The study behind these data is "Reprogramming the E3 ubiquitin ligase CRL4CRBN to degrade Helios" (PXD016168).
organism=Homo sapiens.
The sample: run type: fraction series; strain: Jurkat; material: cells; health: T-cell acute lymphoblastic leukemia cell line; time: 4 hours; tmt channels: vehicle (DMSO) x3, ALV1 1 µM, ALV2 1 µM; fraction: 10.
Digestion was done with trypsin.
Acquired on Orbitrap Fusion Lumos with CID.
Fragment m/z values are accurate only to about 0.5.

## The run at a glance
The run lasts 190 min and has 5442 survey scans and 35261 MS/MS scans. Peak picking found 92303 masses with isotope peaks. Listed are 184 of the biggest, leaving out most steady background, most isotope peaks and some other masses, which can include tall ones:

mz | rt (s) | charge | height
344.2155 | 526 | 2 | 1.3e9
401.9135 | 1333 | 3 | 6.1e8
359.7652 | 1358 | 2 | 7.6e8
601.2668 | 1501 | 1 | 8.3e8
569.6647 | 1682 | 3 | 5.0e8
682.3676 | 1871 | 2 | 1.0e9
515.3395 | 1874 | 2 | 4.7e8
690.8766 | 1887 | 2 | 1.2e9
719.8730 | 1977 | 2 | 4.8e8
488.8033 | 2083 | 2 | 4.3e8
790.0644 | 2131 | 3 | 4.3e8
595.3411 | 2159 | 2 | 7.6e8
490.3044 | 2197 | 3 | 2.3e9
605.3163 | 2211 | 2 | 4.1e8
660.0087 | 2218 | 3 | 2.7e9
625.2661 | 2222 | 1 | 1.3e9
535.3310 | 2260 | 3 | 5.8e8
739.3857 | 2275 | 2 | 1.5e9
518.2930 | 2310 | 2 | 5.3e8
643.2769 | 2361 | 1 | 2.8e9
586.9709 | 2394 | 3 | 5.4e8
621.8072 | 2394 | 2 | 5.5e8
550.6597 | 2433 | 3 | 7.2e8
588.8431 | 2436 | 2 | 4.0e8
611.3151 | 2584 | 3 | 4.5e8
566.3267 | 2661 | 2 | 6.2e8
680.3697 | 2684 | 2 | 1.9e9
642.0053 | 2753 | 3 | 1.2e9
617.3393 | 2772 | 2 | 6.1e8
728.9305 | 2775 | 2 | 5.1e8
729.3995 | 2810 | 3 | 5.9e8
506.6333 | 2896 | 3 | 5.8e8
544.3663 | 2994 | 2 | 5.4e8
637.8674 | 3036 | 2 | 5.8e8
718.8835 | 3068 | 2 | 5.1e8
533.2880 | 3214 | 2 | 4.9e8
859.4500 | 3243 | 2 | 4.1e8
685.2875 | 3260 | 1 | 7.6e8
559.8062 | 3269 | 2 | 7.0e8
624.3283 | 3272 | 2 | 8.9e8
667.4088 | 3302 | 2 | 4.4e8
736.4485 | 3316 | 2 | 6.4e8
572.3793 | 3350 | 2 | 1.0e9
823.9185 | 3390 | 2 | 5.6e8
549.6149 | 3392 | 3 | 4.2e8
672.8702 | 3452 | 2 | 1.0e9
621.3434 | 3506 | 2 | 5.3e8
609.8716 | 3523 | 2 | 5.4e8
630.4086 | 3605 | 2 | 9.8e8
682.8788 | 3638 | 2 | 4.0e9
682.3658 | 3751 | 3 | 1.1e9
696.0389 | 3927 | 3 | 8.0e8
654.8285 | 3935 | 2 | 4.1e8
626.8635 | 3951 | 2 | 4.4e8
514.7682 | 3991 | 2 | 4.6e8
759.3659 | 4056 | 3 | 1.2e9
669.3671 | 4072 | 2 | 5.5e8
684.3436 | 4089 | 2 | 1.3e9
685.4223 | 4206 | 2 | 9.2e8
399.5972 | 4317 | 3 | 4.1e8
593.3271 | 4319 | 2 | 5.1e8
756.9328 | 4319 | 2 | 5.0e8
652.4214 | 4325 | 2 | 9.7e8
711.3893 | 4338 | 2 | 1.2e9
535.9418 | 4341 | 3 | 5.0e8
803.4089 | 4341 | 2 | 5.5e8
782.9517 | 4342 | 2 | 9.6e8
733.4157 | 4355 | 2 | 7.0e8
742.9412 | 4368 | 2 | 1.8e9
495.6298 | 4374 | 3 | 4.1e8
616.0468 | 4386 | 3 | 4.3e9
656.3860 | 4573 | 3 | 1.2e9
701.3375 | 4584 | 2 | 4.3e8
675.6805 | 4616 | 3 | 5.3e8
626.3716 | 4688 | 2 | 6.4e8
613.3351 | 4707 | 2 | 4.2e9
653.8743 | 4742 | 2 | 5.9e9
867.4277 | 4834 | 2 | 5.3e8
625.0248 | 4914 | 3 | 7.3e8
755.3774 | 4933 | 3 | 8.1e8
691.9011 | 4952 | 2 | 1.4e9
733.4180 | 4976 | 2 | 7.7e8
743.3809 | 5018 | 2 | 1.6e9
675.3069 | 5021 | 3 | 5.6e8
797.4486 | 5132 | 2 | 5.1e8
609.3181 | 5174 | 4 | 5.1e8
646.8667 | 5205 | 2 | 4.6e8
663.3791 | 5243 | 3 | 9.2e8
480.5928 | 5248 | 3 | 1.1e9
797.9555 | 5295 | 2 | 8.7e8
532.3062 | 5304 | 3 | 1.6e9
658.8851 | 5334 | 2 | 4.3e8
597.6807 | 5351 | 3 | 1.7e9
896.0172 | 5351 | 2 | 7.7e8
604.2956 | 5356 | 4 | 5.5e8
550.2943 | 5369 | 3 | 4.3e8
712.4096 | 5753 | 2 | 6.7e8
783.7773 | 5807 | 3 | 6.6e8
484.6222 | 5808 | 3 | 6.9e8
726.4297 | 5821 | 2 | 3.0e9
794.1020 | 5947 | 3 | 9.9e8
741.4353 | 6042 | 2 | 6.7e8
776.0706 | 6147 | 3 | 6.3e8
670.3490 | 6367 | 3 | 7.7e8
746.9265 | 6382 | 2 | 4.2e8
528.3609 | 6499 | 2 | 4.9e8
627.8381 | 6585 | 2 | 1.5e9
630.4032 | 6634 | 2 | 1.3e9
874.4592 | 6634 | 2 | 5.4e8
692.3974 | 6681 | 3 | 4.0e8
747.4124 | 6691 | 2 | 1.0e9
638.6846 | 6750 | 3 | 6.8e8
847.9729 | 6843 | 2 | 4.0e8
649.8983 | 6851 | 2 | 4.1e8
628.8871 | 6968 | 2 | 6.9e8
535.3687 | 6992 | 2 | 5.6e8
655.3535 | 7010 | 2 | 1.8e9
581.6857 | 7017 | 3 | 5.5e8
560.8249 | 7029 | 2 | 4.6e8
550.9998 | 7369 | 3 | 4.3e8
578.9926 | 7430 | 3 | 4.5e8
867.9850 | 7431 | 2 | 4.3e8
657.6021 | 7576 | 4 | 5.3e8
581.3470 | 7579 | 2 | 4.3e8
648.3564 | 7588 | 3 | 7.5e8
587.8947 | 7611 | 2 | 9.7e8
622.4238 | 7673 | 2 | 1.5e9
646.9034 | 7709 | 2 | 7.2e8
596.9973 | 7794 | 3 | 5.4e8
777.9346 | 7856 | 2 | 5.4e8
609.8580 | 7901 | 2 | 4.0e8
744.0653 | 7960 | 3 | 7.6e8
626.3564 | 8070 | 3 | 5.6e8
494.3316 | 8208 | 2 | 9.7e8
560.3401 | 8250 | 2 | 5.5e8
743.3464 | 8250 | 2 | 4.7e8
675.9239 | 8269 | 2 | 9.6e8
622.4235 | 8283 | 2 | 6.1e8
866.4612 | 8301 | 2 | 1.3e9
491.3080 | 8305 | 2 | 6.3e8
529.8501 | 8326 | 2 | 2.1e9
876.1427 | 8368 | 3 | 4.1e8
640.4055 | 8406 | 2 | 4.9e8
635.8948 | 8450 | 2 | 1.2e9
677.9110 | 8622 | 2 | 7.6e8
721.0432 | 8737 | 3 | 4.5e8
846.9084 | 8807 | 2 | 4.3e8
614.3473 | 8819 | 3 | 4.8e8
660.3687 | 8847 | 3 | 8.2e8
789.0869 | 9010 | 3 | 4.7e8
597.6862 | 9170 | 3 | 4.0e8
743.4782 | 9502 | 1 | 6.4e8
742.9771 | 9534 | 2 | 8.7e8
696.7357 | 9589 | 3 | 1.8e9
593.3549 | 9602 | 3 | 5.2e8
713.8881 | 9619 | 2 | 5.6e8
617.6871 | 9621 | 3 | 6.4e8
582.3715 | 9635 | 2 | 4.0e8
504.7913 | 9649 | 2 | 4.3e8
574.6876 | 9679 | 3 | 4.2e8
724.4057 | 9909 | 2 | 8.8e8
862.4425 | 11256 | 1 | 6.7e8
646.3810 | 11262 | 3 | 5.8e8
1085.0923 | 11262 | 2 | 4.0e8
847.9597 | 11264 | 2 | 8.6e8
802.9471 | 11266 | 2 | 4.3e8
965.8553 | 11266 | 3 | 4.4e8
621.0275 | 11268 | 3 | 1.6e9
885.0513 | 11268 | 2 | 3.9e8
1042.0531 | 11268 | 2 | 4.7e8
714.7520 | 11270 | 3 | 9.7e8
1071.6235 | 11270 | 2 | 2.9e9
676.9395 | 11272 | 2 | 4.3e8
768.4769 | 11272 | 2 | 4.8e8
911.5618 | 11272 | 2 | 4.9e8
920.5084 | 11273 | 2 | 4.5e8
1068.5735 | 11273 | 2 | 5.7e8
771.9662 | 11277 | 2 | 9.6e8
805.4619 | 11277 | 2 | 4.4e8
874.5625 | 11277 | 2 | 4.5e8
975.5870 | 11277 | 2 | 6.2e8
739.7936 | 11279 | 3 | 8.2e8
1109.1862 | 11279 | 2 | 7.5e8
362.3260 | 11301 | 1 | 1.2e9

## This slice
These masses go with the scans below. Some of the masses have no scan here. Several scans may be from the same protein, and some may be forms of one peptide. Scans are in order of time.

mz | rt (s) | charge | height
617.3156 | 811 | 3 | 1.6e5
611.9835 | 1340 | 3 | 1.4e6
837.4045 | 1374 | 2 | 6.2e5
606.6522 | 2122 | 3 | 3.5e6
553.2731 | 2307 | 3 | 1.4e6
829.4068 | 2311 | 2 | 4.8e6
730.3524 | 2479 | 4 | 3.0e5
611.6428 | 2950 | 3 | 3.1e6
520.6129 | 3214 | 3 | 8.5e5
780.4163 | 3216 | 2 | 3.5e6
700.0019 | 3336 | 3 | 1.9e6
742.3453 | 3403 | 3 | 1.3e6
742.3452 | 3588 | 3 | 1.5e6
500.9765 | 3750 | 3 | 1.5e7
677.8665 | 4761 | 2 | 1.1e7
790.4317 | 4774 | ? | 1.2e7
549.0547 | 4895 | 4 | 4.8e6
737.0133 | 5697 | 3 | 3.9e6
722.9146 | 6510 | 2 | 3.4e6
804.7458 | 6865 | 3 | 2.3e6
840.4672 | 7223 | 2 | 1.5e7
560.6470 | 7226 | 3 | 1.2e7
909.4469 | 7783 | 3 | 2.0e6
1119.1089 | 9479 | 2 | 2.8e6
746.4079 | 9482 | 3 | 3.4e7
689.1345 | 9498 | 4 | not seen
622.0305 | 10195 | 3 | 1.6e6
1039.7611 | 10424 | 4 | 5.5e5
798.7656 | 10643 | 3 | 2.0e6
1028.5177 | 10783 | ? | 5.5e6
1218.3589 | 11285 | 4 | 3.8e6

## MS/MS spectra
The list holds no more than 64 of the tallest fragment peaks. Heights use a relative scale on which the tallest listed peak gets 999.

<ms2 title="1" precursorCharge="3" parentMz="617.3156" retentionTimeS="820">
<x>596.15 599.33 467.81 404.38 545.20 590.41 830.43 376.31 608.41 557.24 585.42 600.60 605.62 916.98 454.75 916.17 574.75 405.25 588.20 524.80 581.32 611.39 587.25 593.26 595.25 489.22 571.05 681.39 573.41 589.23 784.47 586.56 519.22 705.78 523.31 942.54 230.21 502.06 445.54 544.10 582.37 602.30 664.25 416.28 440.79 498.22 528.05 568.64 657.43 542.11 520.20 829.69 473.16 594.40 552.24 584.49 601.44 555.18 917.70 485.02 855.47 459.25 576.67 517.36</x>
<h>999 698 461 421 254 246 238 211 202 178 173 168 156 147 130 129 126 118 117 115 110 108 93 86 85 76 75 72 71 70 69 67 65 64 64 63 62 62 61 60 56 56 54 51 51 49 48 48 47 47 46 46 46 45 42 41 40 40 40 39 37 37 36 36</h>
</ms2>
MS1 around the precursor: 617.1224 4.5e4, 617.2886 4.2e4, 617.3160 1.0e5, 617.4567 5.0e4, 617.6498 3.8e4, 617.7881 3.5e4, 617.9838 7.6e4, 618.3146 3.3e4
Fragment annotation: {"376.31": "y1 +K[TMT6plex]", "523.31": "y2 +M[Oxidation]", "784.47": "y4 +NM[Oxidation]", "855.47": "y5 +A", "942.54": "y6 +S", "585.42": "y9(2+) +AGV", "416.28": "b2 +[TMT6plex]-AD", "681.39": "b5 +AGH", "454.75": "b8(2+) +AGV", "498.22": "b9(2+) +S", "524.80": "b10-18(2+)", "459.25": "a3", "611.39": "precursor-18(3+)"}
Best match: [TMT6plex]-ADAGHAGVSANM[Oxidation]M[Oxidation]K[TMT6plex] (0.99)
Source protein: Spindlin-1 (SPIN1, Q9Y657)

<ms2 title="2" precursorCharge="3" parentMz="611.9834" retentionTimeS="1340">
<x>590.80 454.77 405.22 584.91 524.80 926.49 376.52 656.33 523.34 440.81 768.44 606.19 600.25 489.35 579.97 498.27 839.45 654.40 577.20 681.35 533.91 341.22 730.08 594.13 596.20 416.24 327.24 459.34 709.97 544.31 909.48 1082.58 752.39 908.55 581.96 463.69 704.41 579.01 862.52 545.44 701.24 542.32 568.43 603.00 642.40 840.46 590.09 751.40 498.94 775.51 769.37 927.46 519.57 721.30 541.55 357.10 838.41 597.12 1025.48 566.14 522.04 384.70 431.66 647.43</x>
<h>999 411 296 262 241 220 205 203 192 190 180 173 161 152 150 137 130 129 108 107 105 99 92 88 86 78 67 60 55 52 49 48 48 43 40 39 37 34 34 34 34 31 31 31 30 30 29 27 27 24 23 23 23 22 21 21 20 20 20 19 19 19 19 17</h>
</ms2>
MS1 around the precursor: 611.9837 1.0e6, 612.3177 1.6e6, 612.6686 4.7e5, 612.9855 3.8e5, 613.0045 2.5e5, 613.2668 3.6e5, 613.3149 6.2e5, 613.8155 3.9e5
Relative to scan 1, this peptide measures about 16.00 Da lighter. The peaks in common include scan 1's b2, b5, b8(2+), b9(2+) and y2. Moved by the same mass, divided by the ion's charge: scan 1's y4 to 768.44, y5 to 839.45, y6 to 926.49, y9(2+) to 577.20.
Fragment annotation: {"523.34": "y2 +M[Oxidation]K[TMT6plex]", "654.40": "y3 +M", "768.44": "y4 +N", "839.45": "y5 +A", "926.49": "y6 +S", "1025.48": "y7 +V", "1082.58": "y8 +G", "577.20": "y9(2+) +A", "709.97": "y12(2+) +AGH", "416.24": "b2 +[TMT6plex]-AD", "544.31": "b4 +AG", "681.35": "b5 +H", "341.22": "b5(2+)", "752.39": "b6 +A", "405.22": "b7(2+) +G", "908.55": "b8 +V", "454.77": "b8(2+)", "498.27": "b9(2+) +S", "533.91": "b10(2+) +A", "590.80": "b11(2+) +N", "656.33": "b12(2+) +M", "730.08": "b13(2+) +M[Oxidation]", "751.40": "y4-17", "909.48": "y6-17", "489.35": "b9-18(2+)", "524.80": "b10-18(2+)", "459.34": "a3", "606.19": "precursor-18(3+)", "769.37": "y4 iso1", "840.46": "y5 iso1", "927.46": "y6 iso1"}
Best match: [TMT6plex]-ADAGHAGVSANMM[Oxidation]K[TMT6plex] (0.98)
Source protein: Spindlin-1 (SPIN1, Q9Y657)

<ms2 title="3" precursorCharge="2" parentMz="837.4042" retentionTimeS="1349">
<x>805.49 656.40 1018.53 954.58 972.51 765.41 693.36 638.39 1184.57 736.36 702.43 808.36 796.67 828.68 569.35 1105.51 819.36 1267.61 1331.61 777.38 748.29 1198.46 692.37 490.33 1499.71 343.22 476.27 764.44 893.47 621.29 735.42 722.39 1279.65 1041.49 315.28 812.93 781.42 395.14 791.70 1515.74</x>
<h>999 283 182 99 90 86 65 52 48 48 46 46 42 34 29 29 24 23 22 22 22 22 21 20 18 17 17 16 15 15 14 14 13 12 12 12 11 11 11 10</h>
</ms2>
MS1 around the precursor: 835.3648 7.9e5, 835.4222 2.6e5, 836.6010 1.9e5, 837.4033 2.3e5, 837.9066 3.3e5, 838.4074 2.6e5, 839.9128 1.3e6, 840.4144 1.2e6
Fragment annotation: {"656.40": "y6", "972.51": "y9 +SND", "1331.61": "y12 +M[Oxidation]PD", "490.33": "b2 +[TMT6plex]-IM[Oxidation]", "702.43": "b4 +PD", "1018.53": "b7 +SND", "1105.51": "b8 +S", "1499.71": "b12", "638.39": "y6-18", "954.58": "y9-18", "315.28": "a1", "828.68": "precursor-18(2+)"}
Best match: [TMT6plex]-IM[Oxidation]PDSNDSPPAER (0.99)
Source protein: Spindlin-1 (SPIN1, Q9Y657)

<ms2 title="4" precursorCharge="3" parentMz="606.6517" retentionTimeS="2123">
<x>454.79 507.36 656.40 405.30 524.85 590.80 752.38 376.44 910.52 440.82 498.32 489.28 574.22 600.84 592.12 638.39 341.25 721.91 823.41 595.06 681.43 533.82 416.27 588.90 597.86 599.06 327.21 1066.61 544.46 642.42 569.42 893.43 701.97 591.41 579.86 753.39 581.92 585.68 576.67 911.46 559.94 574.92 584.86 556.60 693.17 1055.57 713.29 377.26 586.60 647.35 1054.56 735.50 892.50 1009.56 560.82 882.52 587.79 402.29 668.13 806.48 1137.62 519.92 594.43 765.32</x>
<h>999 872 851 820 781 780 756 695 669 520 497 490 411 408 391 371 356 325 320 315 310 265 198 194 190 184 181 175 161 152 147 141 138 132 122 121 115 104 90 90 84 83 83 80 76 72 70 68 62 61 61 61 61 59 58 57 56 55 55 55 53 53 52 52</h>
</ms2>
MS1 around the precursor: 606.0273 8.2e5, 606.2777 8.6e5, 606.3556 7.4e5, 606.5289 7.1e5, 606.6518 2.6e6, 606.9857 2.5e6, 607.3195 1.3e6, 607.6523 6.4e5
Against scan 2, this peptide measures about 16.00 Da lighter. The peaks in common include that scan's b4, b5, b5(2+), b7(2+), b8(2+), b9(2+), b11(2+) and b12(2+). Moved by the same mass, divided by the ion's charge: scan 2's b13(2+) to 721.91, y2 to 507.36, y3 to 638.39, y5 to 823.41, y6 to 910.52.
Fragment annotation: {"376.44": "y1 +K[TMT6plex]", "507.36": "y2 +M", "638.39": "y3 +M", "823.41": "y5 +AN", "910.52": "y6 +S", "1009.56": "y7 +V", "1137.62": "y9 +AG", "569.42": "y9(2+)", "701.97": "y12(2+) +AGH", "416.27": "b2 +[TMT6plex]-AD", "544.46": "b4 +AG", "681.43": "b5 +H", "341.25": "b5(2+)", "405.30": "b7(2+) +AG", "454.79": "b8(2+) +V", "498.32": "b9(2+) +S", "590.80": "b11(2+) +AN", "656.40": "b12(2+) +M", "721.91": "b13(2+) +M", "735.50": "y4-17", "806.48": "y5-17", "892.50": "y6-18", "893.43": "y6-17", "581.92": "b11-18(2+)", "647.35": "b12-18(2+)", "489.28": "y2-18 or b9-18(2+)", "524.85": "b10-18(2+) or y8-18(2+)", "533.82": "y8(2+) or b10(2+)", "752.38": "y4 or b6", "1066.61": "y8 or b10", "600.84": "precursor-18(3+)", "377.26": "y1 iso1", "911.46": "y6 iso1"}
Best match: [TMT6plex]-ADAGHAGVSANMMK[TMT6plex] (0.99)
Source protein: Spindlin-1 (SPIN1, Q9Y657)

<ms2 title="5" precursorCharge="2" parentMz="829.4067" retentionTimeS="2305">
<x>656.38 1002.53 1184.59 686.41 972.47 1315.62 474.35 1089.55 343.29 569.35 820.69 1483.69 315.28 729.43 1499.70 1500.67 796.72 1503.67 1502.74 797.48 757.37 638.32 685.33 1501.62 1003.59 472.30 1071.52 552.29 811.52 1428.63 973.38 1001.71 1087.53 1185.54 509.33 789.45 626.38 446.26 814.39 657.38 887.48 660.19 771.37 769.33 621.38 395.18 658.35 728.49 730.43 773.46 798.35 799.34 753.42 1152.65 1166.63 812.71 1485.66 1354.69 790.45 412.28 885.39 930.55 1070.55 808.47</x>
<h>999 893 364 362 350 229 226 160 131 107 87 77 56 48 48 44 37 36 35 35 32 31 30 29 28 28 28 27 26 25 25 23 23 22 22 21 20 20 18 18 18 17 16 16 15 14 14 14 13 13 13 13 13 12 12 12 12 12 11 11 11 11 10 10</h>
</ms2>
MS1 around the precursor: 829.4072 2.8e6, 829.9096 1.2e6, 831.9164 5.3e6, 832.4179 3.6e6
Relative to scan 3, this peptide measures about 15.99 Da lighter. Shared peaks include scan 3's y6 and y9. Shifted by that mass: that scan's b2 to 474.35, b4 to 686.41, b7 to 1002.53, b8 to 1089.55, b12 to 1483.69.
Fragment annotation: {"472.30": "y4", "569.35": "y5 +P", "656.38": "y6 +S", "972.47": "y9 +SND", "1087.53": "y10 +D", "1184.59": "y11 +P", "1315.62": "y12 +M", "343.29": "b1 +[TMT6plex]-I", "474.35": "b2 +M", "686.41": "b4 +PD", "773.46": "b5 +S", "887.48": "b6 +N", "1002.53": "b7 +D", "1089.55": "b8 +S", "1354.69": "b11 +PPA", "1483.69": "b12 +E", "552.29": "y5-17", "638.32": "y6-18", "1071.52": "b8-18", "315.28": "a1", "446.26": "a2", "820.69": "precursor-18(2+)", "657.38": "y6 iso1", "973.38": "y9 iso1", "1003.59": "b7 iso1", "1185.54": "y11 iso1"}
Best match: [TMT6plex]-IMPDSNDSPPAER (0.99)
Source protein: Spindlin-1 (SPIN1, Q9Y657)

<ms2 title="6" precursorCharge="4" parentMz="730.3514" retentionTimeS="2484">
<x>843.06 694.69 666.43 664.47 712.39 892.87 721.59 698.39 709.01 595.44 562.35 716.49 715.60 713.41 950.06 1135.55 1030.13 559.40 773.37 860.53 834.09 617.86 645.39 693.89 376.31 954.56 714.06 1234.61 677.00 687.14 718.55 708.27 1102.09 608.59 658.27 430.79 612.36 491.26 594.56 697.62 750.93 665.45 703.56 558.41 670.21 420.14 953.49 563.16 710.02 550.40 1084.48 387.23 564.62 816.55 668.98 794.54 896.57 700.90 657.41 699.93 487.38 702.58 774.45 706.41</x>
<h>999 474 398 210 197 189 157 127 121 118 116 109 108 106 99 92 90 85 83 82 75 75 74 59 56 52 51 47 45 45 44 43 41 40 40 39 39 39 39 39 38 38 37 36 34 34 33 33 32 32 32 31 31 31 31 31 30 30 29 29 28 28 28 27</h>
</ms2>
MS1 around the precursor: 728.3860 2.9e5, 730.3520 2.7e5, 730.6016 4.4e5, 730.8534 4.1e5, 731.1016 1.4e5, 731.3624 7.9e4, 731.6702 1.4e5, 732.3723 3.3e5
Fragment annotation: {"750.93": "y13(2+)", "794.54": "y14(2+) +S", "843.06": "y15(2+) +P", "562.35": "y15(3+)", "595.44": "y16(3+) +V", "950.06": "y17(2+) +D", "1030.13": "y18(2+) +C[Carbamidomethyl]", "1102.09": "y20(2+) +GS", "487.38": "b3 +[TMT6plex]-VAS", "558.41": "b4 +A", "645.39": "b5 +S", "716.49": "b6 +A", "773.37": "b7 +G", "860.53": "b8 +S", "1135.55": "b10 +C[Carbamidomethyl]D", "1234.61": "b11 +V", "666.43": "b12(2+) +P", "698.39": "b6-18", "700.90": "b13-18(2+)", "892.87": "y16(2+) or b24(3+)", "774.45": "b7 iso1"}
Best match: [TMT6plex]-VASASAGSC[Carbamidomethyl]DVPSPFNHRPGSHLDSH (0.99)
Source protein: Drebrin (DBN1, Q16643)

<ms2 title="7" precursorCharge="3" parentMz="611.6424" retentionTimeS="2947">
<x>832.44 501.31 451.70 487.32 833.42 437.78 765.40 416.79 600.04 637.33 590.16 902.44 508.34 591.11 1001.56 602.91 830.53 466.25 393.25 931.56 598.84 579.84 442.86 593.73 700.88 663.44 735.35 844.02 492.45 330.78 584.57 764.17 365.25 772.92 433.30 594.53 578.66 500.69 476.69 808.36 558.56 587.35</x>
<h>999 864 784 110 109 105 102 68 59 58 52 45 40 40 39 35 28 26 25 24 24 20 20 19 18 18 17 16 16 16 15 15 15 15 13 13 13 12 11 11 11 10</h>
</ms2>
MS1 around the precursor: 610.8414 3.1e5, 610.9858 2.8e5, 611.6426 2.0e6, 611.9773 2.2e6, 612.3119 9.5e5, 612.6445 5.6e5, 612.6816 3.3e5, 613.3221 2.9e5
Fragment annotation: {"735.35": "y7", "832.44": "y8 +P", "416.79": "y8(2+)", "931.56": "y9 +V", "466.25": "y9(2+)", "598.84": "y11(2+) +QH", "393.25": "b1 +[TMT6plex]-Y", "508.34": "b2 +N[Deamidated]", "637.33": "b3 +E", "765.40": "b4 +Q", "902.44": "b5 +H", "451.70": "b5(2+)", "1001.56": "b6 +V", "501.31": "b6(2+)", "833.42": "y8 iso1"}
Best match: [TMT6plex]-YN[Deamidated]EQHVPGSPFTAR (0.98)
Source protein: Filamin-A (FLNA, P21333)

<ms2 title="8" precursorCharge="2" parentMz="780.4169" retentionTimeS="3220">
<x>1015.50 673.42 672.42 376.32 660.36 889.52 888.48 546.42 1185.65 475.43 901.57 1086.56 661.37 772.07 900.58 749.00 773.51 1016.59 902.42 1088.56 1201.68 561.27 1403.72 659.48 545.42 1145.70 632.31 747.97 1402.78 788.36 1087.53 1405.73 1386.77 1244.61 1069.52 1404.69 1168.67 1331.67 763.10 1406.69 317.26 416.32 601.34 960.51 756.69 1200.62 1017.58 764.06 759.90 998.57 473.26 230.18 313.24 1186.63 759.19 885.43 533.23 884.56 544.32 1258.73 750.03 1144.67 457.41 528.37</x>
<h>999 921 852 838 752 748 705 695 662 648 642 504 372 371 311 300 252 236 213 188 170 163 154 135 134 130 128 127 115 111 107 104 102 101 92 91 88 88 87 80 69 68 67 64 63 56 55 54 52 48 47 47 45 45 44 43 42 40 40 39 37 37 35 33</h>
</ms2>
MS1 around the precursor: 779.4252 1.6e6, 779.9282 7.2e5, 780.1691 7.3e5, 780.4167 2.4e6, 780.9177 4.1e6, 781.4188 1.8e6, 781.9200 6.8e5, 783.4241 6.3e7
Fragment annotation: {"473.26": "y4", "544.32": "y5 +A", "601.34": "y6 +G", "672.42": "y7 +A", "900.58": "y9 +ID", "1015.50": "y10 +D", "1144.67": "y11 +E", "317.26": "b1 +[TMT6plex]-S", "416.32": "b2 +V", "545.42": "b3 +E", "660.36": "b4 +D", "773.51": "b5 +I", "888.48": "b6 +D", "1016.59": "b8 +AG", "1200.62": "b10 +AI", "528.37": "b3-17", "1069.52": "b9-18", "632.31": "a4", "661.37": "b4 iso1", "1017.58": "b8 iso1"}
Best match: [TMT6plex]-SVEDIDAGAIGQR (0.99)
Source protein: Drebrin (DBN1, Q16643)

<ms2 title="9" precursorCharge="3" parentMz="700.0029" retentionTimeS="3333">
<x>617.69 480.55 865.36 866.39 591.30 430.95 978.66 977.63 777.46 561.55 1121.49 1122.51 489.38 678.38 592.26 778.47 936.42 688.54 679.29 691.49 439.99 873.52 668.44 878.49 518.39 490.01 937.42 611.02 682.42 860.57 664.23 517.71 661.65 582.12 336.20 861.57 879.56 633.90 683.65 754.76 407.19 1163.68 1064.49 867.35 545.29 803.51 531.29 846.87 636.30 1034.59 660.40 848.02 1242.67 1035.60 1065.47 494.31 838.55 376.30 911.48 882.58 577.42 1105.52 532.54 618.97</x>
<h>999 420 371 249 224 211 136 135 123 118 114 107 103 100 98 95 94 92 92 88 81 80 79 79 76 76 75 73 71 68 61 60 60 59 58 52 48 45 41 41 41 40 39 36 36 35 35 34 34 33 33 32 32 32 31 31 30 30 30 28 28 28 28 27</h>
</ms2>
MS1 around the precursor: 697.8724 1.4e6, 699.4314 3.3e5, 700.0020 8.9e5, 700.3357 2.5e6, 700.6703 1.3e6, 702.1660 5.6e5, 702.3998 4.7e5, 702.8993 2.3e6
Fragment annotation: {"865.36": "y7", "936.42": "y8 +A", "1064.49": "y9 +Q", "1121.49": "y10 +G", "561.55": "y10(2+)", "611.02": "y11(2+) +V", "577.42": "b3 +[TMT6plex]-SPY", "678.38": "b4 +T", "777.46": "b5 +V", "878.49": "b6 +T", "439.99": "b6(2+)", "977.63": "b7 +V", "489.38": "b7(2+)", "1034.59": "b8 +G", "617.69": "b10(2+) +QA", "803.51": "b13(2+) +C[Carbamidomethyl]N[Deamidated]P", "660.40": "b4-18", "860.57": "b6-18", "688.54": "b11-18(2+)", "873.52": "b15-18(2+)", "866.39": "y7 iso1", "879.56": "b6 iso1", "1065.47": "y9 iso1"}
Best match: [TMT6plex]-SPYTVTVGQAC[Carbamidomethyl]N[Deamidated]PSAC[Carbamidomethyl]R (0.75); else [TMT6plex]-SPYTVTVGQAC[Carbamidomethyl]NPSAC[Carbamidomethyl]R[Deamidated] (0.10)
Source protein: Filamin-A (FLNA, P21333)

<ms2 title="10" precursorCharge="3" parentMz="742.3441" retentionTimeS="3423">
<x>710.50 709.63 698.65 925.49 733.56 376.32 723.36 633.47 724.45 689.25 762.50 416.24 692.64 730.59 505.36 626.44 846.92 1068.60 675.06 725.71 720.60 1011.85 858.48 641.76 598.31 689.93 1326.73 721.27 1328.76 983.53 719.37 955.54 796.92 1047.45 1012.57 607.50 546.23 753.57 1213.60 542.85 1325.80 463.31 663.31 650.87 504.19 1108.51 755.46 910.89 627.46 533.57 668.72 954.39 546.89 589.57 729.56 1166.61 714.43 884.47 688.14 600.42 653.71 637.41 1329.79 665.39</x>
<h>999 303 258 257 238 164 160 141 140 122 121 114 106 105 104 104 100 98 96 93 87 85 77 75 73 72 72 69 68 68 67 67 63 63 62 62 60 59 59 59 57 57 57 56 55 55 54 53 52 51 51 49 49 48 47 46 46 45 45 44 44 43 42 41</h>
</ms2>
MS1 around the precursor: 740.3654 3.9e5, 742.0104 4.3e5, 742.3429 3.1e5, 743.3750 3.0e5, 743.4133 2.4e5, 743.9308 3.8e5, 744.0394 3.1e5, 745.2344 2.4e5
Fragment annotation: {"376.32": "y1 +K[TMT6plex]", "505.36": "y2 +E", "633.47": "y3 +Q", "762.50": "y4 +E", "925.49": "y5 +Y", "463.31": "y5(2+)", "1012.57": "y6 +S", "983.53": "b6", "542.85": "b7(2+) +T", "1213.60": "b8 +E", "650.87": "b9(2+) +S", "796.92": "b11(2+) +YE", "598.31": "b8-18(2+)", "641.76": "b9-18(2+)", "723.36": "a4 or b10-18(2+)"}
Best match: [TMT6plex]-NEMM[Oxidation]TMTESYEQEK[TMT6plex] (0.40); else [TMT6plex]-NEM[Oxidation]MTMTESYEQEK[TMT6plex] (0.35); else [TMT6plex]-NEMMTM[Oxidation]TESYEQEK[TMT6plex] (0.25)
Source protein: Protein Spindly (SPDL1, Q96EA4)

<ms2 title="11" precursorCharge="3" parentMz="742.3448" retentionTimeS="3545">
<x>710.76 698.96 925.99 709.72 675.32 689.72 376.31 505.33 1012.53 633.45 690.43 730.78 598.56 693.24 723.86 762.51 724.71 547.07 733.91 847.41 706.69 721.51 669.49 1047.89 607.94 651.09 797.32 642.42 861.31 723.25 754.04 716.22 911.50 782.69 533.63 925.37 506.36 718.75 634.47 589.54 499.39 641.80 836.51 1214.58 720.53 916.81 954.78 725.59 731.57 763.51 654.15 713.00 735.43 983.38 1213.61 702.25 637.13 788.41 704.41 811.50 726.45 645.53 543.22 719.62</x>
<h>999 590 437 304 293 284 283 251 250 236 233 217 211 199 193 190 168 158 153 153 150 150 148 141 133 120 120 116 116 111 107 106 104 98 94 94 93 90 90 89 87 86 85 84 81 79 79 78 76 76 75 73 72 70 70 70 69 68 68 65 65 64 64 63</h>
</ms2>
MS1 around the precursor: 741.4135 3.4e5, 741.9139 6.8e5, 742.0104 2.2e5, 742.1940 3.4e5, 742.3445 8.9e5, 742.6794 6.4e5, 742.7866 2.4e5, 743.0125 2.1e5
Fragment annotation: {"376.31": "y1 +K[TMT6plex]", "505.33": "y2 +E", "633.45": "y3 +Q", "762.51": "y4 +E", "1012.53": "y6 +SY", "811.50": "y11(2+)", "735.43": "b4", "836.51": "b5 +T", "983.38": "b6 +M[Oxidation]", "543.22": "b7(2+) +T", "1213.61": "b8 +E", "651.09": "b9(2+) +S", "797.32": "b11(2+) +YE", "641.80": "b9-18(2+)", "925.37": "b13(2+) or y5", "506.36": "y2 iso1", "634.47": "y3 iso1", "763.51": "y4 iso1"}
Best match: [TMT6plex]-NEMMTM[Oxidation]TESYEQEK[TMT6plex] (0.75); else [TMT6plex]-NEMM[Oxidation]TMTESYEQEK[TMT6plex] (0.10)
Source protein: Protein Spindly (SPDL1, Q96EA4)

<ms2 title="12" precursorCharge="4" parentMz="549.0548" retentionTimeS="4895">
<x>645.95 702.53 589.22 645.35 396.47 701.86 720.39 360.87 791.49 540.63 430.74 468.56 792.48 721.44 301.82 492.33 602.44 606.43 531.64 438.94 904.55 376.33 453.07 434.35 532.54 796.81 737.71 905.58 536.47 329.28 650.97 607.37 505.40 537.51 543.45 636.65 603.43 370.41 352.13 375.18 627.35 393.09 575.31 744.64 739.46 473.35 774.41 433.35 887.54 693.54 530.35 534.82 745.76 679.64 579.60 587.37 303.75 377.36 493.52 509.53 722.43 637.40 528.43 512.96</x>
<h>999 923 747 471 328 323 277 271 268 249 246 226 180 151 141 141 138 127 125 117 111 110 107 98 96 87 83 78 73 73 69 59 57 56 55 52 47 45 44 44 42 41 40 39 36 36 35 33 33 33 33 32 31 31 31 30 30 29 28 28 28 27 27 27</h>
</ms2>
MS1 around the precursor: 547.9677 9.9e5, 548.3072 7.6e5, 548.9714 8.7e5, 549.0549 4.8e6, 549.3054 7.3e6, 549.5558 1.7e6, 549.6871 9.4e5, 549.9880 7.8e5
Fragment annotation: {"376.33": "y1 +K[TMT6plex]", "505.40": "y2 +E", "602.44": "y3 +P", "301.82": "y3(2+)", "739.46": "y4 +H", "438.94": "y5(2+) +H", "589.22": "y7(2+) +NW", "645.35": "y8(2+) +I", "430.74": "y8(3+)", "701.86": "y9(2+) +L", "468.56": "y9(3+)", "737.71": "y10(2+) +A", "329.28": "b1 +[TMT6plex]-V", "492.33": "b2 +Y", "606.43": "b3 +N", "720.39": "b4 +N", "360.87": "b4(2+)", "791.49": "b5 +A", "396.47": "b5(2+)", "904.55": "b6 +L", "796.81": "b11(2+)", "774.41": "b5-17", "887.54": "b6-17", "531.64": "b11(3+) or y6(2+)", "377.36": "y1 iso1", "493.52": "b2 iso1", "603.43": "y3 iso1", "607.37": "b3 iso1", "905.58": "b6 iso1"}
Best match: [TMT6plex]-VYNNALINWHHPEK[TMT6plex] (0.99)
Source protein: E3 ubiquitin-protein ligase TRIM36 (TRIM36, Q9NQ86)

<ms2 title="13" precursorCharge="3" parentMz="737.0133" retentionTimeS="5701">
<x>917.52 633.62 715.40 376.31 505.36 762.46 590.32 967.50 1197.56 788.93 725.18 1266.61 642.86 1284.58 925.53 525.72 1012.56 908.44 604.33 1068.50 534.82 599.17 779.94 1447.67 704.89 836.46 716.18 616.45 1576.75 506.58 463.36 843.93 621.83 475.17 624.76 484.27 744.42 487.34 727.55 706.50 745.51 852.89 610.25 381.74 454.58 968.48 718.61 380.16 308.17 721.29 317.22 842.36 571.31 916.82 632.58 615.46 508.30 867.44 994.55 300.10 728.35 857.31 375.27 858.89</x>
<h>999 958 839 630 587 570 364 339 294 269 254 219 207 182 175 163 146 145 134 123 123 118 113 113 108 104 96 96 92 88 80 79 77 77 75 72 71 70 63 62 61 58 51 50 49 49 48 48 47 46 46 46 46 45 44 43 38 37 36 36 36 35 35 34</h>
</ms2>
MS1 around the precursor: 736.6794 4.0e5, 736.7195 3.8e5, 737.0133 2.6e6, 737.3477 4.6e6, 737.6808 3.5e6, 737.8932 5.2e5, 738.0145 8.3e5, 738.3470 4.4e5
Fragment annotation: {"376.31": "y1 +K[TMT6plex]", "505.36": "y2 +E", "317.22": "y3(2+) +Q", "762.46": "y4 +E", "381.74": "y4(2+)", "925.53": "y5 +Y", "463.36": "y5(2+)", "1012.56": "y6 +S", "571.31": "y7(2+) +E", "621.83": "y8(2+) +T", "604.33": "b3 +[TMT6plex]-NEM", "836.46": "b5 +MT", "967.50": "b6 +M", "1068.50": "b7 +T", "534.82": "b7(2+)", "1197.56": "b8 +E", "599.17": "b8(2+)", "1284.58": "b9 +S", "642.86": "b9(2+)", "1447.67": "b10 +Y", "1576.75": "b11 +E", "788.93": "b11(2+)", "852.89": "b12(2+) +Q", "917.52": "b13(2+) +E", "487.34": "y2-18", "615.46": "y3-18", "616.45": "y3-17", "744.42": "y4-18", "994.55": "y6-18", "525.72": "b7-18(2+)", "590.32": "b8-18(2+)", "1266.61": "b9-18", "715.40": "b10-18(2+)", "779.94": "b11-18(2+)", "843.93": "b12-18(2+)", "633.62": "y3 or b9-18(2+)", "908.44": "b13-18(2+) or y5-17", "968.48": "b6 iso1"}
Best match: [TMT6plex]-NEMMTMTESYEQEK[TMT6plex] (0.99)
Source protein: Protein Spindly (SPDL1, Q96EA4)

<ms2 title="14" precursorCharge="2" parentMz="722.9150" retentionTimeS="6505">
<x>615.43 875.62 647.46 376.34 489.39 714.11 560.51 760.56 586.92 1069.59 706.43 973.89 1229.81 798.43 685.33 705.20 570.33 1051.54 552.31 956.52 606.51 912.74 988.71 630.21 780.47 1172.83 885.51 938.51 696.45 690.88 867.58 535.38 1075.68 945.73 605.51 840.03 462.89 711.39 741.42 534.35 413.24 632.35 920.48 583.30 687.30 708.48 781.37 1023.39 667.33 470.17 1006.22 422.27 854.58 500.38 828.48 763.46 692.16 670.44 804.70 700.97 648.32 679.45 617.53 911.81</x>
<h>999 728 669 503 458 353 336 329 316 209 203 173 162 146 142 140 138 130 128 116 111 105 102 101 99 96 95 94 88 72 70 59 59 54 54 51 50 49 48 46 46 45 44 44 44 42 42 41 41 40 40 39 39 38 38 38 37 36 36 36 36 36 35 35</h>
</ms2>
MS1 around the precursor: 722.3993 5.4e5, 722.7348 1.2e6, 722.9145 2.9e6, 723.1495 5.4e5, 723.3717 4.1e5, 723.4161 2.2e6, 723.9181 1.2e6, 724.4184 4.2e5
Fragment annotation: {"376.34": "y1 +K[TMT6plex]", "489.39": "y2 +L", "560.51": "y3 +A", "647.46": "y4 +S", "760.56": "y5 +L", "875.62": "y6 +D", "988.71": "y7 +L", "1075.68": "y8 +S", "1172.83": "y9 +P", "586.92": "y9(2+)", "1229.81": "y10 +G", "615.43": "y10(2+)", "679.45": "y11(2+) +Q", "570.33": "b6", "685.33": "b7 +D", "798.43": "b8 +L", "885.51": "b9 +S", "956.52": "b10 +A", "1069.59": "b11 +L", "606.51": "y10-18(2+)", "552.31": "b6-18", "667.33": "b7-18", "780.47": "b8-18", "867.58": "b9-18", "938.51": "b10-18", "1051.54": "b11-18", "714.11": "precursor-18(2+)", "648.32": "y4 iso1"}
Best match: SQGPSLDLSALK[TMT6plex] (0.99)
Source protein: Formin-like protein 1 (FMNL1, O95466)

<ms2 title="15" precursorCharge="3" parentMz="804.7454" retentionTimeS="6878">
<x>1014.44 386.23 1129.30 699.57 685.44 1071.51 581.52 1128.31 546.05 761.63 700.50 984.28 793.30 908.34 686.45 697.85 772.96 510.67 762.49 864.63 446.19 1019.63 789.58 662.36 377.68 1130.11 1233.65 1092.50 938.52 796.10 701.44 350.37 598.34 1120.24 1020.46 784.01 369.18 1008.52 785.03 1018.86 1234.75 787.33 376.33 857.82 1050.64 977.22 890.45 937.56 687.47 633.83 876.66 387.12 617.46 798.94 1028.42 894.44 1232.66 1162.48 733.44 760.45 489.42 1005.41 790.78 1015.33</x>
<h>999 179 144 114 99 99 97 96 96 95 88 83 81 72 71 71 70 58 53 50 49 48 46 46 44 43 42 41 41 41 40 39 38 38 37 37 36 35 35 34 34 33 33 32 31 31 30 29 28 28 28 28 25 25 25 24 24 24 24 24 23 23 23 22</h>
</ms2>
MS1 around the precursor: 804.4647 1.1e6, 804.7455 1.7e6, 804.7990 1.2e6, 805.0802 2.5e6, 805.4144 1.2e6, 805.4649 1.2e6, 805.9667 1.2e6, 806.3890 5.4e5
Fragment annotation: {"386.23": "y3 +NPR", "598.34": "y5 +PD", "984.28": "y18(2+)", "699.57": "y19(3+) +E", "446.19": "b2 +[TMT6plex]-SE", "662.36": "b4 +SE", "890.45": "b6 +VE", "1019.63": "b7 +E", "1232.66": "b10 +AAA", "1014.44": "b17(2+)", "1071.51": "b18(2+) +N", "761.63": "b5 or y14(2+)", "387.12": "y3 iso1", "1020.46": "b7 iso1"}
Best match: [TMT6plex]-SESEVEEAAAIIAQ[Deamidated]RPDNPR (0.85)
Source protein: Drebrin (DBN1, Q16643)

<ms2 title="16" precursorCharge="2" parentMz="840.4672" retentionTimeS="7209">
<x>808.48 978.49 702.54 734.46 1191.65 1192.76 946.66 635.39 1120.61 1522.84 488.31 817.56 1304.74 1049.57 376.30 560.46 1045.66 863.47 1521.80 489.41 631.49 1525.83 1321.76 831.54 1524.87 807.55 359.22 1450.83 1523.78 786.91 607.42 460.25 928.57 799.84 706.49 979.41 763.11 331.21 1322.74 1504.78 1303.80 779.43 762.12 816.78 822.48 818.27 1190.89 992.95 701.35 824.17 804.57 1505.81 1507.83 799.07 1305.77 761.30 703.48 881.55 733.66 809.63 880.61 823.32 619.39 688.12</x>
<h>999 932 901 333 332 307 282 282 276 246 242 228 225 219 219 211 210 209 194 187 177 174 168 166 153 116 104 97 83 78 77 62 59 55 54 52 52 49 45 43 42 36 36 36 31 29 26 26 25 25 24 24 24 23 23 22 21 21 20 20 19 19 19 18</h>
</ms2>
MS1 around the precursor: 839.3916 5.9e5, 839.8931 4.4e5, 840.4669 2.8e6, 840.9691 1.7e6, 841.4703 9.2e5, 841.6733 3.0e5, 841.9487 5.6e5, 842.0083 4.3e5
Fragment annotation: {"376.30": "y1 +K[TMT6plex]", "489.41": "y2 +L", "560.46": "y3 +A", "631.49": "y4 +A", "702.54": "y5 +A", "817.56": "y6 +D", "946.66": "y7 +E", "1045.66": "y8 +V", "1192.76": "y9 +F", "1321.76": "y10 +E", "359.22": "b1 +[TMT6plex]-E", "488.31": "b2 +E", "635.39": "b3 +F", "734.46": "b4 +V", "863.47": "b5 +E", "978.49": "b6 +D", "1049.57": "b7 +A", "1120.61": "b8 +A", "1191.65": "b9 +A", "1304.74": "b10 +L", "928.57": "y7-18", "1303.80": "y10-18", "331.21": "a1", "460.25": "a2", "607.42": "a3", "706.49": "a4", "831.54": "precursor-18(2+)", "703.48": "y5 iso1", "979.41": "b6 iso1", "1305.77": "b10 iso1", "1322.74": "y10 iso1"}
Best match: [TMT6plex]-EEFVEDAAALK[TMT6plex] (0.99)
Source protein: Protein unc-45 homolog A (UNC45A, Q9H3U1)

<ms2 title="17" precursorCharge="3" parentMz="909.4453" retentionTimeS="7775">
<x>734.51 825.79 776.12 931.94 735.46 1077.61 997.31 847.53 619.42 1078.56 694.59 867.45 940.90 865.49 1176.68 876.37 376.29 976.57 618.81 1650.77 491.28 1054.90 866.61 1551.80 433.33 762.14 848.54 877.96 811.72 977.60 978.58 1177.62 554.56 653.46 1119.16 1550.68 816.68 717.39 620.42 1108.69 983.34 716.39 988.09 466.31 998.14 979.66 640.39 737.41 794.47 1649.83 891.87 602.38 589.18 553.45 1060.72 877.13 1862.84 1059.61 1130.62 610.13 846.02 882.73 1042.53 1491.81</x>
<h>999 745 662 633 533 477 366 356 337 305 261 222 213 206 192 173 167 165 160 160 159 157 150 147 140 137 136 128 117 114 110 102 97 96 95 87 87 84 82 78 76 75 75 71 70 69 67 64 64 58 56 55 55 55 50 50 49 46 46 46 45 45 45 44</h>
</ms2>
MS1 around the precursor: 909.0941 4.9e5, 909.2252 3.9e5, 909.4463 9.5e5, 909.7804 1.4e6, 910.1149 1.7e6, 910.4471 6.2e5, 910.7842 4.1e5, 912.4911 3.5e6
Fragment annotation: {"376.29": "y1 +K[TMT6plex]", "491.28": "y2 +D", "619.42": "y3 +Q", "734.51": "y4 +D", "847.53": "y5 +I", "976.57": "y6 +E", "1077.61": "y7 +T", "1176.68": "y8 +V", "466.31": "b2 +[TMT6plex]-VH", "553.45": "b3 +S", "794.47": "b6 +PSG", "865.49": "b7 +A", "433.33": "b7(2+)", "554.56": "b9(2+) +LE", "618.81": "b10(2+) +E", "694.59": "b11(2+) +C[Trioxidation]", "1550.68": "b12 +Y", "776.12": "b12(2+)", "1649.83": "b13 +V", "825.79": "b13(2+)", "876.37": "b14(2+) +T", "940.90": "b15(2+) +E", "997.31": "b16(2+) +I", "1054.90": "b17(2+) +D", "602.38": "y3-17", "716.39": "y4-18", "717.39": "y4-17", "1059.61": "y7-18", "1060.72": "y7-17", "816.68": "b13-18(2+)", "988.09": "b16-18(2+)", "620.42": "y3 iso1", "735.46": "y4 iso1", "848.54": "y5 iso1", "977.60": "y6 iso1", "1078.56": "y7 iso1", "1177.62": "y8 iso1"}
Best match: [TMT6plex]-VHSPSGALEEC[Trioxidation]YVTEIDQDK[TMT6plex] (0.90)
Source protein: Filamin-A (FLNA, P21333)

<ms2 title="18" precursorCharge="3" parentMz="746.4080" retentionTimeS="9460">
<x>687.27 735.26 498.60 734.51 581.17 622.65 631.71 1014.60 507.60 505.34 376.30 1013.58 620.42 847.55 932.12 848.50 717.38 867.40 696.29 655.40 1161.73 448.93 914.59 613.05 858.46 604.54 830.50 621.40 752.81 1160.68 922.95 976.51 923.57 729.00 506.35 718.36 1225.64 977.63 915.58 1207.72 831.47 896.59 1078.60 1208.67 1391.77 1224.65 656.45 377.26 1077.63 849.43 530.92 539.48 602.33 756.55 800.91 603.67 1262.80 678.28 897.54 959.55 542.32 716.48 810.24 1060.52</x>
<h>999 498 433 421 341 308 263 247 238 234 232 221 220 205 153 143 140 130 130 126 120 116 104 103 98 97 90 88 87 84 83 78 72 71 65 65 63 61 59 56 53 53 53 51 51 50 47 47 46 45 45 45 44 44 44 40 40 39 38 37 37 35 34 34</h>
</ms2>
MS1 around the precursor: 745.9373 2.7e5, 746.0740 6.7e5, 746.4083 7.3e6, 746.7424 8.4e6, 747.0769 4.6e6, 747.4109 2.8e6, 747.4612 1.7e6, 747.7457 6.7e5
Fragment annotation: {"376.30": "y1 +K[TMT6plex]", "505.34": "y2 +E", "620.42": "y3 +D", "734.51": "y4 +N", "847.55": "y5 +L", "976.51": "y6 +E", "1077.63": "y7 +T", "539.48": "y7(2+)", "1224.65": "y8 +F", "613.05": "y8(2+)", "542.32": "b3 +[TMT6plex]-PSQ", "655.40": "b4 +I", "756.55": "b5 +T", "914.59": "b7 +GT", "1013.58": "b8 +V", "507.60": "b8(2+)", "1160.68": "b9 +F", "581.17": "b9(2+)", "631.71": "b10(2+) +T", "696.29": "b11(2+) +E", "752.81": "b12(2+) +L", "867.40": "b14(2+) +ND", "602.33": "y3-18", "716.48": "y4-18", "717.38": "y4-17", "830.50": "y5-17", "959.55": "y6-17", "1060.52": "y7-17", "896.59": "b7-18", "498.60": "b8-18(2+)", "622.65": "b10-18(2+)", "687.27": "b11-18(2+)", "377.26": "y1 iso1", "506.35": "y2 iso1", "621.40": "y3 iso1", "656.45": "b4 iso1", "718.36": "y4-17 iso1", "831.47": "y5-17 iso1", "915.58": "b7 iso1", "977.63": "y6 iso1"}
Best match: [TMT6plex]-PSQITGTVFTELNDEK[TMT6plex] (0.99)
Source protein: Formin-like protein 1 (FMNL1, O95466)

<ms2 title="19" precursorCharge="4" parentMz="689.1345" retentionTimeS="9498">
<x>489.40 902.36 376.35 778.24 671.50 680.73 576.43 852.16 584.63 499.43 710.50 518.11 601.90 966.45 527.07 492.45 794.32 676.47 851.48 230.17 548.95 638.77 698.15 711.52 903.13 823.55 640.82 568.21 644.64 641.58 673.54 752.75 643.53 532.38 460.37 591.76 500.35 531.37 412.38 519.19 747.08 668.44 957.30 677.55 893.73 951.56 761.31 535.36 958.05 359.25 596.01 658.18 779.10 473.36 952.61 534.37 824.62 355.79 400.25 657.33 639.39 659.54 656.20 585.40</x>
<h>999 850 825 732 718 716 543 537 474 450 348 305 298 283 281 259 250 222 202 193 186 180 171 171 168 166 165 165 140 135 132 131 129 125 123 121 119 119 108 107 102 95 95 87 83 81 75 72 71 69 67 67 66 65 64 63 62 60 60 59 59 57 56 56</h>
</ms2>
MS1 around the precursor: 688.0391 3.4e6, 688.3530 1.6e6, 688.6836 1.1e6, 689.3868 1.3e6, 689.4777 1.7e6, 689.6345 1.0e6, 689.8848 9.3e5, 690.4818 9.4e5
Fragment annotation: {"376.35": "y1 +K[TMT6plex]", "473.36": "y2 +P", "492.45": "y6(2+)", "548.95": "y7(2+) +I", "584.63": "y8(2+) +A", "698.15": "y10(2+) +NL", "778.24": "y11(2+) +C[Carbamidomethyl]", "851.48": "y12(2+) +F", "902.36": "y13(2+) +T", "601.90": "y13(3+)", "644.64": "y14(3+) +Q", "752.75": "y17(3+) +PNL", "400.25": "b2 +[TMT6plex]-GL", "499.43": "b3 +V", "710.50": "b5 +PN", "823.55": "b6 +L", "951.56": "b7 +Q", "680.73": "b10(2+) +TFC[Carbamidomethyl]", "794.32": "b12(2+) +NL", "359.25": "y1-17", "671.50": "b10-18(2+)", "966.45": "y14(2+) or y6-17", "500.35": "b3 iso1", "711.52": "b5 iso1", "824.62": "b6 iso1"}
Best match: [TMT6plex]-GLVPNLQTFC[Carbamidomethyl]NLAIGC[Carbamidomethyl]HRPK[TMT6plex] (0.99)
Source protein: Pentatricopeptide repeat-containing protein 1, mitochondrial (PTCD1, O75127)

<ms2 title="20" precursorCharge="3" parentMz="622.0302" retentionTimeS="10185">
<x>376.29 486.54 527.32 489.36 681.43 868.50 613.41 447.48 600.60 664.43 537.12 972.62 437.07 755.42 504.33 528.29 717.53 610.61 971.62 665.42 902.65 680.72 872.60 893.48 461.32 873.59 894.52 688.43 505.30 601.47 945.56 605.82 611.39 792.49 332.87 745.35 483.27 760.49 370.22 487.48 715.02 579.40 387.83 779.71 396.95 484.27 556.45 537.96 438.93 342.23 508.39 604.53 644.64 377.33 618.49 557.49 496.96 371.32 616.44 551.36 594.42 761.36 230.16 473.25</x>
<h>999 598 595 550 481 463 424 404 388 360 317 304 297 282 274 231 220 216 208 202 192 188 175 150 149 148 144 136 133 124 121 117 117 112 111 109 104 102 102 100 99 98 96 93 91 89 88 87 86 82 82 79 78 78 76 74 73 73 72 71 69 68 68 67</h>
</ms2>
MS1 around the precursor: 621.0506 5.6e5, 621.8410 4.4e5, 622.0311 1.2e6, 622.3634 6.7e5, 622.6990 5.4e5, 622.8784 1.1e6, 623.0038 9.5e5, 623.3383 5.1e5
Fragment annotation: {"376.29": "y1 +K[TMT6plex]", "504.33": "y2 +Q", "664.43": "y3 +C[Carbamidomethyl]", "332.87": "y3(2+)", "792.49": "y4 +Q", "396.95": "y4(2+)", "893.48": "y5 +T", "447.48": "y5(2+)", "496.96": "y6(2+) +V", "688.43": "b4", "872.60": "b6 +AL", "437.07": "b6(2+)", "971.62": "b7 +V", "486.54": "b7(2+)", "537.12": "b8(2+) +T", "600.60": "b9(2+) +Q", "377.33": "y1 iso1", "665.42": "y3 iso1"}
Best match: [TMT6plex]-PLFTALVTQC[Carbamidomethyl]QK[TMT6plex] (0.99)
Source protein: NAD(P)H-hydrate epimerase (NAXE, Q8NCW5)

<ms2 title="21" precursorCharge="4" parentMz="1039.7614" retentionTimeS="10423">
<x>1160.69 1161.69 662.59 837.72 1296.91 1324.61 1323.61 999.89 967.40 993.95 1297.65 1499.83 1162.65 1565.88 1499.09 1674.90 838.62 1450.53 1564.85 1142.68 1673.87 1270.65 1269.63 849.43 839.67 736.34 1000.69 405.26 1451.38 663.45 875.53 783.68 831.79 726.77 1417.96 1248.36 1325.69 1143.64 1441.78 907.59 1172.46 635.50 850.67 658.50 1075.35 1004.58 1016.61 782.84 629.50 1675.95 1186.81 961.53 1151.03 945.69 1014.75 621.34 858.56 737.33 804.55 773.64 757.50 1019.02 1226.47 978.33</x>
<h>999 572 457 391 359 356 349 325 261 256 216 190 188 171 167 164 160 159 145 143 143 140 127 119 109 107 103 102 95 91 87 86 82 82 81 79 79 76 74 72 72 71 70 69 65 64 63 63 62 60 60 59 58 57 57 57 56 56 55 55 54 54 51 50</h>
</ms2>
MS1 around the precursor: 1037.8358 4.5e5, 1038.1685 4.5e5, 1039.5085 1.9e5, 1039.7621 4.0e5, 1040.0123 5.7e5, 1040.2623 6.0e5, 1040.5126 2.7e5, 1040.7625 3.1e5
Fragment annotation: {"405.26": "y3 +ETR", "621.34": "y5 +SE", "736.34": "y6 +D", "849.43": "y7 +L", "1226.47": "y10 +S[Phospho]PI", "1323.61": "y11 +P", "662.59": "y11(2+)", "1296.91": "y23(2+)", "1450.53": "y26(2+) +PPL", "1499.09": "y27(2+) +P", "658.50": "b4", "757.50": "b5 +V", "858.56": "b6 +T", "945.69": "b7 +S", "1160.69": "b9 +SQ", "1564.85": "b13", "1016.61": "b18-18(2+)", "1004.58": "a8", "726.77": "y12(2+) or b12(2+)", "1142.68": "b9-18 or y20-17(2+)", "737.33": "y6 iso1", "1161.69": "b9 iso1", "1324.61": "y11 iso1", "1565.88": "b13 iso1"}
Best match: [TMT6plex]-ALDEVTSSQPPPLPPPPPPAQETQEPS[Phospho]PILDSEETR (0.90)
Source protein: Drebrin (DBN1, Q16643)

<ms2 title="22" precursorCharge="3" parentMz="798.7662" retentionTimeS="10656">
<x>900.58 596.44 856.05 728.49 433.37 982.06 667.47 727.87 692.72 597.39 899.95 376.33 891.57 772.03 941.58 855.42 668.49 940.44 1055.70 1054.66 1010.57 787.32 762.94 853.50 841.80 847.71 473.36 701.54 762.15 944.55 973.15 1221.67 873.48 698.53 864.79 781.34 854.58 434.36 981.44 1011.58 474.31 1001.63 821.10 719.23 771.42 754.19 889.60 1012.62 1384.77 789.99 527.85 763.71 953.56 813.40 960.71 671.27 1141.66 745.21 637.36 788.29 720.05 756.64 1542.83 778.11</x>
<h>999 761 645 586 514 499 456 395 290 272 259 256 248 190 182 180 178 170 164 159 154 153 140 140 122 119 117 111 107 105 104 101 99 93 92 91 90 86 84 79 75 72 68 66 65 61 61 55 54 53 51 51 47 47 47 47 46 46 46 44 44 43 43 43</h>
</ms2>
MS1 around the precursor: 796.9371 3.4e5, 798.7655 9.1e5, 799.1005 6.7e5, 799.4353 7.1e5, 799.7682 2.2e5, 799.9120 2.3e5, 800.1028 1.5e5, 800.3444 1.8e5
Fragment annotation: {"376.33": "y1 +K[TMT6plex]", "433.37": "y2 +G", "596.44": "y3 +Y", "667.47": "y4 +A", "853.50": "y5 +W", "940.44": "y6 +S", "698.53": "b5", "813.40": "b6 +D", "941.58": "b7 +Q", "1054.66": "b8 +I", "527.85": "b8(2+)", "1141.66": "b9 +S", "692.72": "b11(2+) +NQ", "771.42": "b13(2+) +AS", "864.79": "b14(2+) +W", "899.95": "b15(2+) +A", "855.42": "b14-18(2+)", "727.87": "b12(2+) or y11(2+)", "981.44": "b16(2+) or y16-18(2+)", "434.36": "y2 iso1", "597.39": "y3 iso1", "668.49": "y4 iso1", "854.58": "y5 iso1"}
Best match: [TMT6plex]-GQGLLDQISNQASWAYGK[TMT6plex] (0.99)
Source protein: SEC14 domain and spectrin repeat-containing protein 1 (SESTD1, Q86VW0)

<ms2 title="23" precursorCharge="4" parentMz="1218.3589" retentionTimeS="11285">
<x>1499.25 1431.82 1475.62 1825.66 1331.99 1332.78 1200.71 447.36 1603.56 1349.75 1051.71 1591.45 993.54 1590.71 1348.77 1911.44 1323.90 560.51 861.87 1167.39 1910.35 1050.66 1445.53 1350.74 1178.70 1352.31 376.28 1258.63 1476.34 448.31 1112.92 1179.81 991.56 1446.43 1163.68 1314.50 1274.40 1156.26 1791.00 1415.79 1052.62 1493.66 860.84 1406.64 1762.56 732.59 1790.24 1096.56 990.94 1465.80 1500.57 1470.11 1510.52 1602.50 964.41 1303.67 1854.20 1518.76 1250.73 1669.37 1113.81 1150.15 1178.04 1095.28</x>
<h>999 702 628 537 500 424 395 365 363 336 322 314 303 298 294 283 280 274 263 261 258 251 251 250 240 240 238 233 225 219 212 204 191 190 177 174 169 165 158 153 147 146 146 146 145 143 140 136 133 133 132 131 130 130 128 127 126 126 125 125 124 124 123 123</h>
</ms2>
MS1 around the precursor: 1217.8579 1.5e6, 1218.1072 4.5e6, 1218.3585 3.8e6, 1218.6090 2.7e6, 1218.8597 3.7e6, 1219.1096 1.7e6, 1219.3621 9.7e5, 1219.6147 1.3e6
Fragment annotation: {"376.28": "y1 +K[TMT6plex]", "447.36": "y2 +A", "560.51": "y3 +I", "732.59": "y5 +TA", "1050.66": "y8 +SC[Carbamidomethyl]A", "1163.68": "y9 +L", "1178.04": "y20(2+)", "1445.53": "y24(2+)", "1518.76": "y25(2+) +F", "1178.70": "b8", "1348.77": "b10 +AV", "1258.63": "b19(2+)", "1331.99": "b20(2+) +F", "1603.56": "b25(2+)", "1790.24": "b28(2+) +MEL", "1825.66": "b29(2+) +A", "1854.20": "b30(2+) +G", "1095.28": "y19-18(2+)", "1910.35": "b31(2+) or y32(2+)", "1179.81": "b8 iso1"}
Best match: [TMT6plex]-YLSQEEAQAVDQELFN[Deamidated]EYQFSVDQLMELAGLSC[Carbamidomethyl]ATAIAK[TMT6plex] as its M+1 isotope (0.35); else [TMT6plex]-YLSQEEAQAVDQELFNEYQFSVDQLMELAGLSC[Carbamidomethyl]ATAIAK[TMT6plex] as its M+2 isotope (0.35); else [TMT6plex]-YLSQ[Deamidated]EEAQAVDQELFNEYQFSVDQLMELAGLSC[Carbamidomethyl]ATAIAK[TMT6plex] as its M+1 isotope (0.10)
Source protein: NAD(P)H-hydrate epimerase (NAXE, Q8NCW5), if the peptide is right

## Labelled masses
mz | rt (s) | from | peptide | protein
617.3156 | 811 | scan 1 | [TMT6plex]-ADAGHAGVSANM[Oxidation]M[Oxidation]K[TMT6plex] | SPIN1
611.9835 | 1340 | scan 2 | [TMT6plex]-ADAGHAGVSANMM[Oxidation]K[TMT6plex] | SPIN1
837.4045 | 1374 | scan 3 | [TMT6plex]-IM[Oxidation]PDSNDSPPAER | SPIN1
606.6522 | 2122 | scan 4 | [TMT6plex]-ADAGHAGVSANMMK[TMT6plex] | SPIN1
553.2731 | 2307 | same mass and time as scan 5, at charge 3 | [TMT6plex]-IMPDSNDSPPAER | SPIN1
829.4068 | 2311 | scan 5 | [TMT6plex]-IMPDSNDSPPAER | SPIN1
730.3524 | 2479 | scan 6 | [TMT6plex]-VASASAGSC[Carbamidomethyl]DVPSPFNHRPGSHLDSH | DBN1
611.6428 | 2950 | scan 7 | [TMT6plex]-YN[Deamidated]EQHVPGSPFTAR | FLNA
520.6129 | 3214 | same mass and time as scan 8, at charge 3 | [TMT6plex]-SVEDIDAGAIGQR | DBN1
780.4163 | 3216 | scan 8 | [TMT6plex]-SVEDIDAGAIGQR | DBN1
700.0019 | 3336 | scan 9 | [TMT6plex]-SPYTVTVGQAC[Carbamidomethyl]N[Deamidated]PSAC[Carbamidomethyl]R (site uncertain) | FLNA
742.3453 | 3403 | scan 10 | [TMT6plex]-NEMM[Oxidation]TMTESYEQEK[TMT6plex] (site uncertain) | SPDL1
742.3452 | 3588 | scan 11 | [TMT6plex]-NEMMTM[Oxidation]TESYEQEK[TMT6plex] (site uncertain) | SPDL1
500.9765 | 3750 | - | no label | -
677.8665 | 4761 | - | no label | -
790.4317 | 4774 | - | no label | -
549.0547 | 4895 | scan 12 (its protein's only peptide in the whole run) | [TMT6plex]-VYNNALINWHHPEK[TMT6plex] | TRIM36 (rests on one peptide)
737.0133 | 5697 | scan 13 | [TMT6plex]-NEMMTMTESYEQEK[TMT6plex] | SPDL1
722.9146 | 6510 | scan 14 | SQGPSLDLSALK[TMT6plex] | FMNL1
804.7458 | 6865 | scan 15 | [TMT6plex]-SESEVEEAAAIIAQ[Deamidated]RPDNPR | DBN1
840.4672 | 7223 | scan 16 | [TMT6plex]-EEFVEDAAALK[TMT6plex] | UNC45A
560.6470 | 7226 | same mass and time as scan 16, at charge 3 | [TMT6plex]-EEFVEDAAALK[TMT6plex] | UNC45A
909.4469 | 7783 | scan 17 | [TMT6plex]-VHSPSGALEEC[Trioxidation]YVTEIDQDK[TMT6plex] | FLNA
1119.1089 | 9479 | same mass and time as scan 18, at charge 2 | [TMT6plex]-PSQITGTVFTELNDEK[TMT6plex] | FMNL1
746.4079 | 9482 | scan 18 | [TMT6plex]-PSQITGTVFTELNDEK[TMT6plex] | FMNL1
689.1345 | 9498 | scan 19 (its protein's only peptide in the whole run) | [TMT6plex]-GLVPNLQTFC[Carbamidomethyl]NLAIGC[Carbamidomethyl]HRPK[TMT6plex] | PTCD1 (rests on one peptide)
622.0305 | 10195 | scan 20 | [TMT6plex]-PLFTALVTQC[Carbamidomethyl]QK[TMT6plex] | NAXE
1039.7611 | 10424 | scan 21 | [TMT6plex]-ALDEVTSSQPPPLPPPPPPAQETQEPS[Phospho]PILDSEETR | DBN1
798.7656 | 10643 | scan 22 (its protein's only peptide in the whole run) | [TMT6plex]-GQGLLDQISNQASWAYGK[TMT6plex] | SESTD1 (rests on one peptide)
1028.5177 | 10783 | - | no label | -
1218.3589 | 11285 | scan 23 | [TMT6plex]-YLSQEEAQAVDQELFN[Deamidated]EYQFSVDQLMELAGLSC[Carbamidomethyl]ATAIAK[TMT6plex] as its M+1 isotope (only a guess) | NAXE, if the peptide is right

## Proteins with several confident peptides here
- Scans 1, 2, 3, 4 and 5: 2 peptides of Spindlin-1 (SPIN1, Q9Y657). These scans cover residues 15-28 and 192-204 of its 262 residues.
- Scans 6, 8, 15 and 21: 4 peptides of Drebrin (DBN1, Q16643). These scans cover residues 120-132, 272-291, 300-325 and 355-390 of its 649 residues.
- Scans 7, 9 and 17: 3 peptides of Filamin-A (FLNA, P21333). These scans cover residues 468-484, 1938-1951 and 2368-2387 of its 2647 residues.
- Scans 14 and 18: 2 peptides of Formin-like protein 1 (FMNL1, O95466). These scans cover residues 652-667 and 685-696 of its 1100 residues.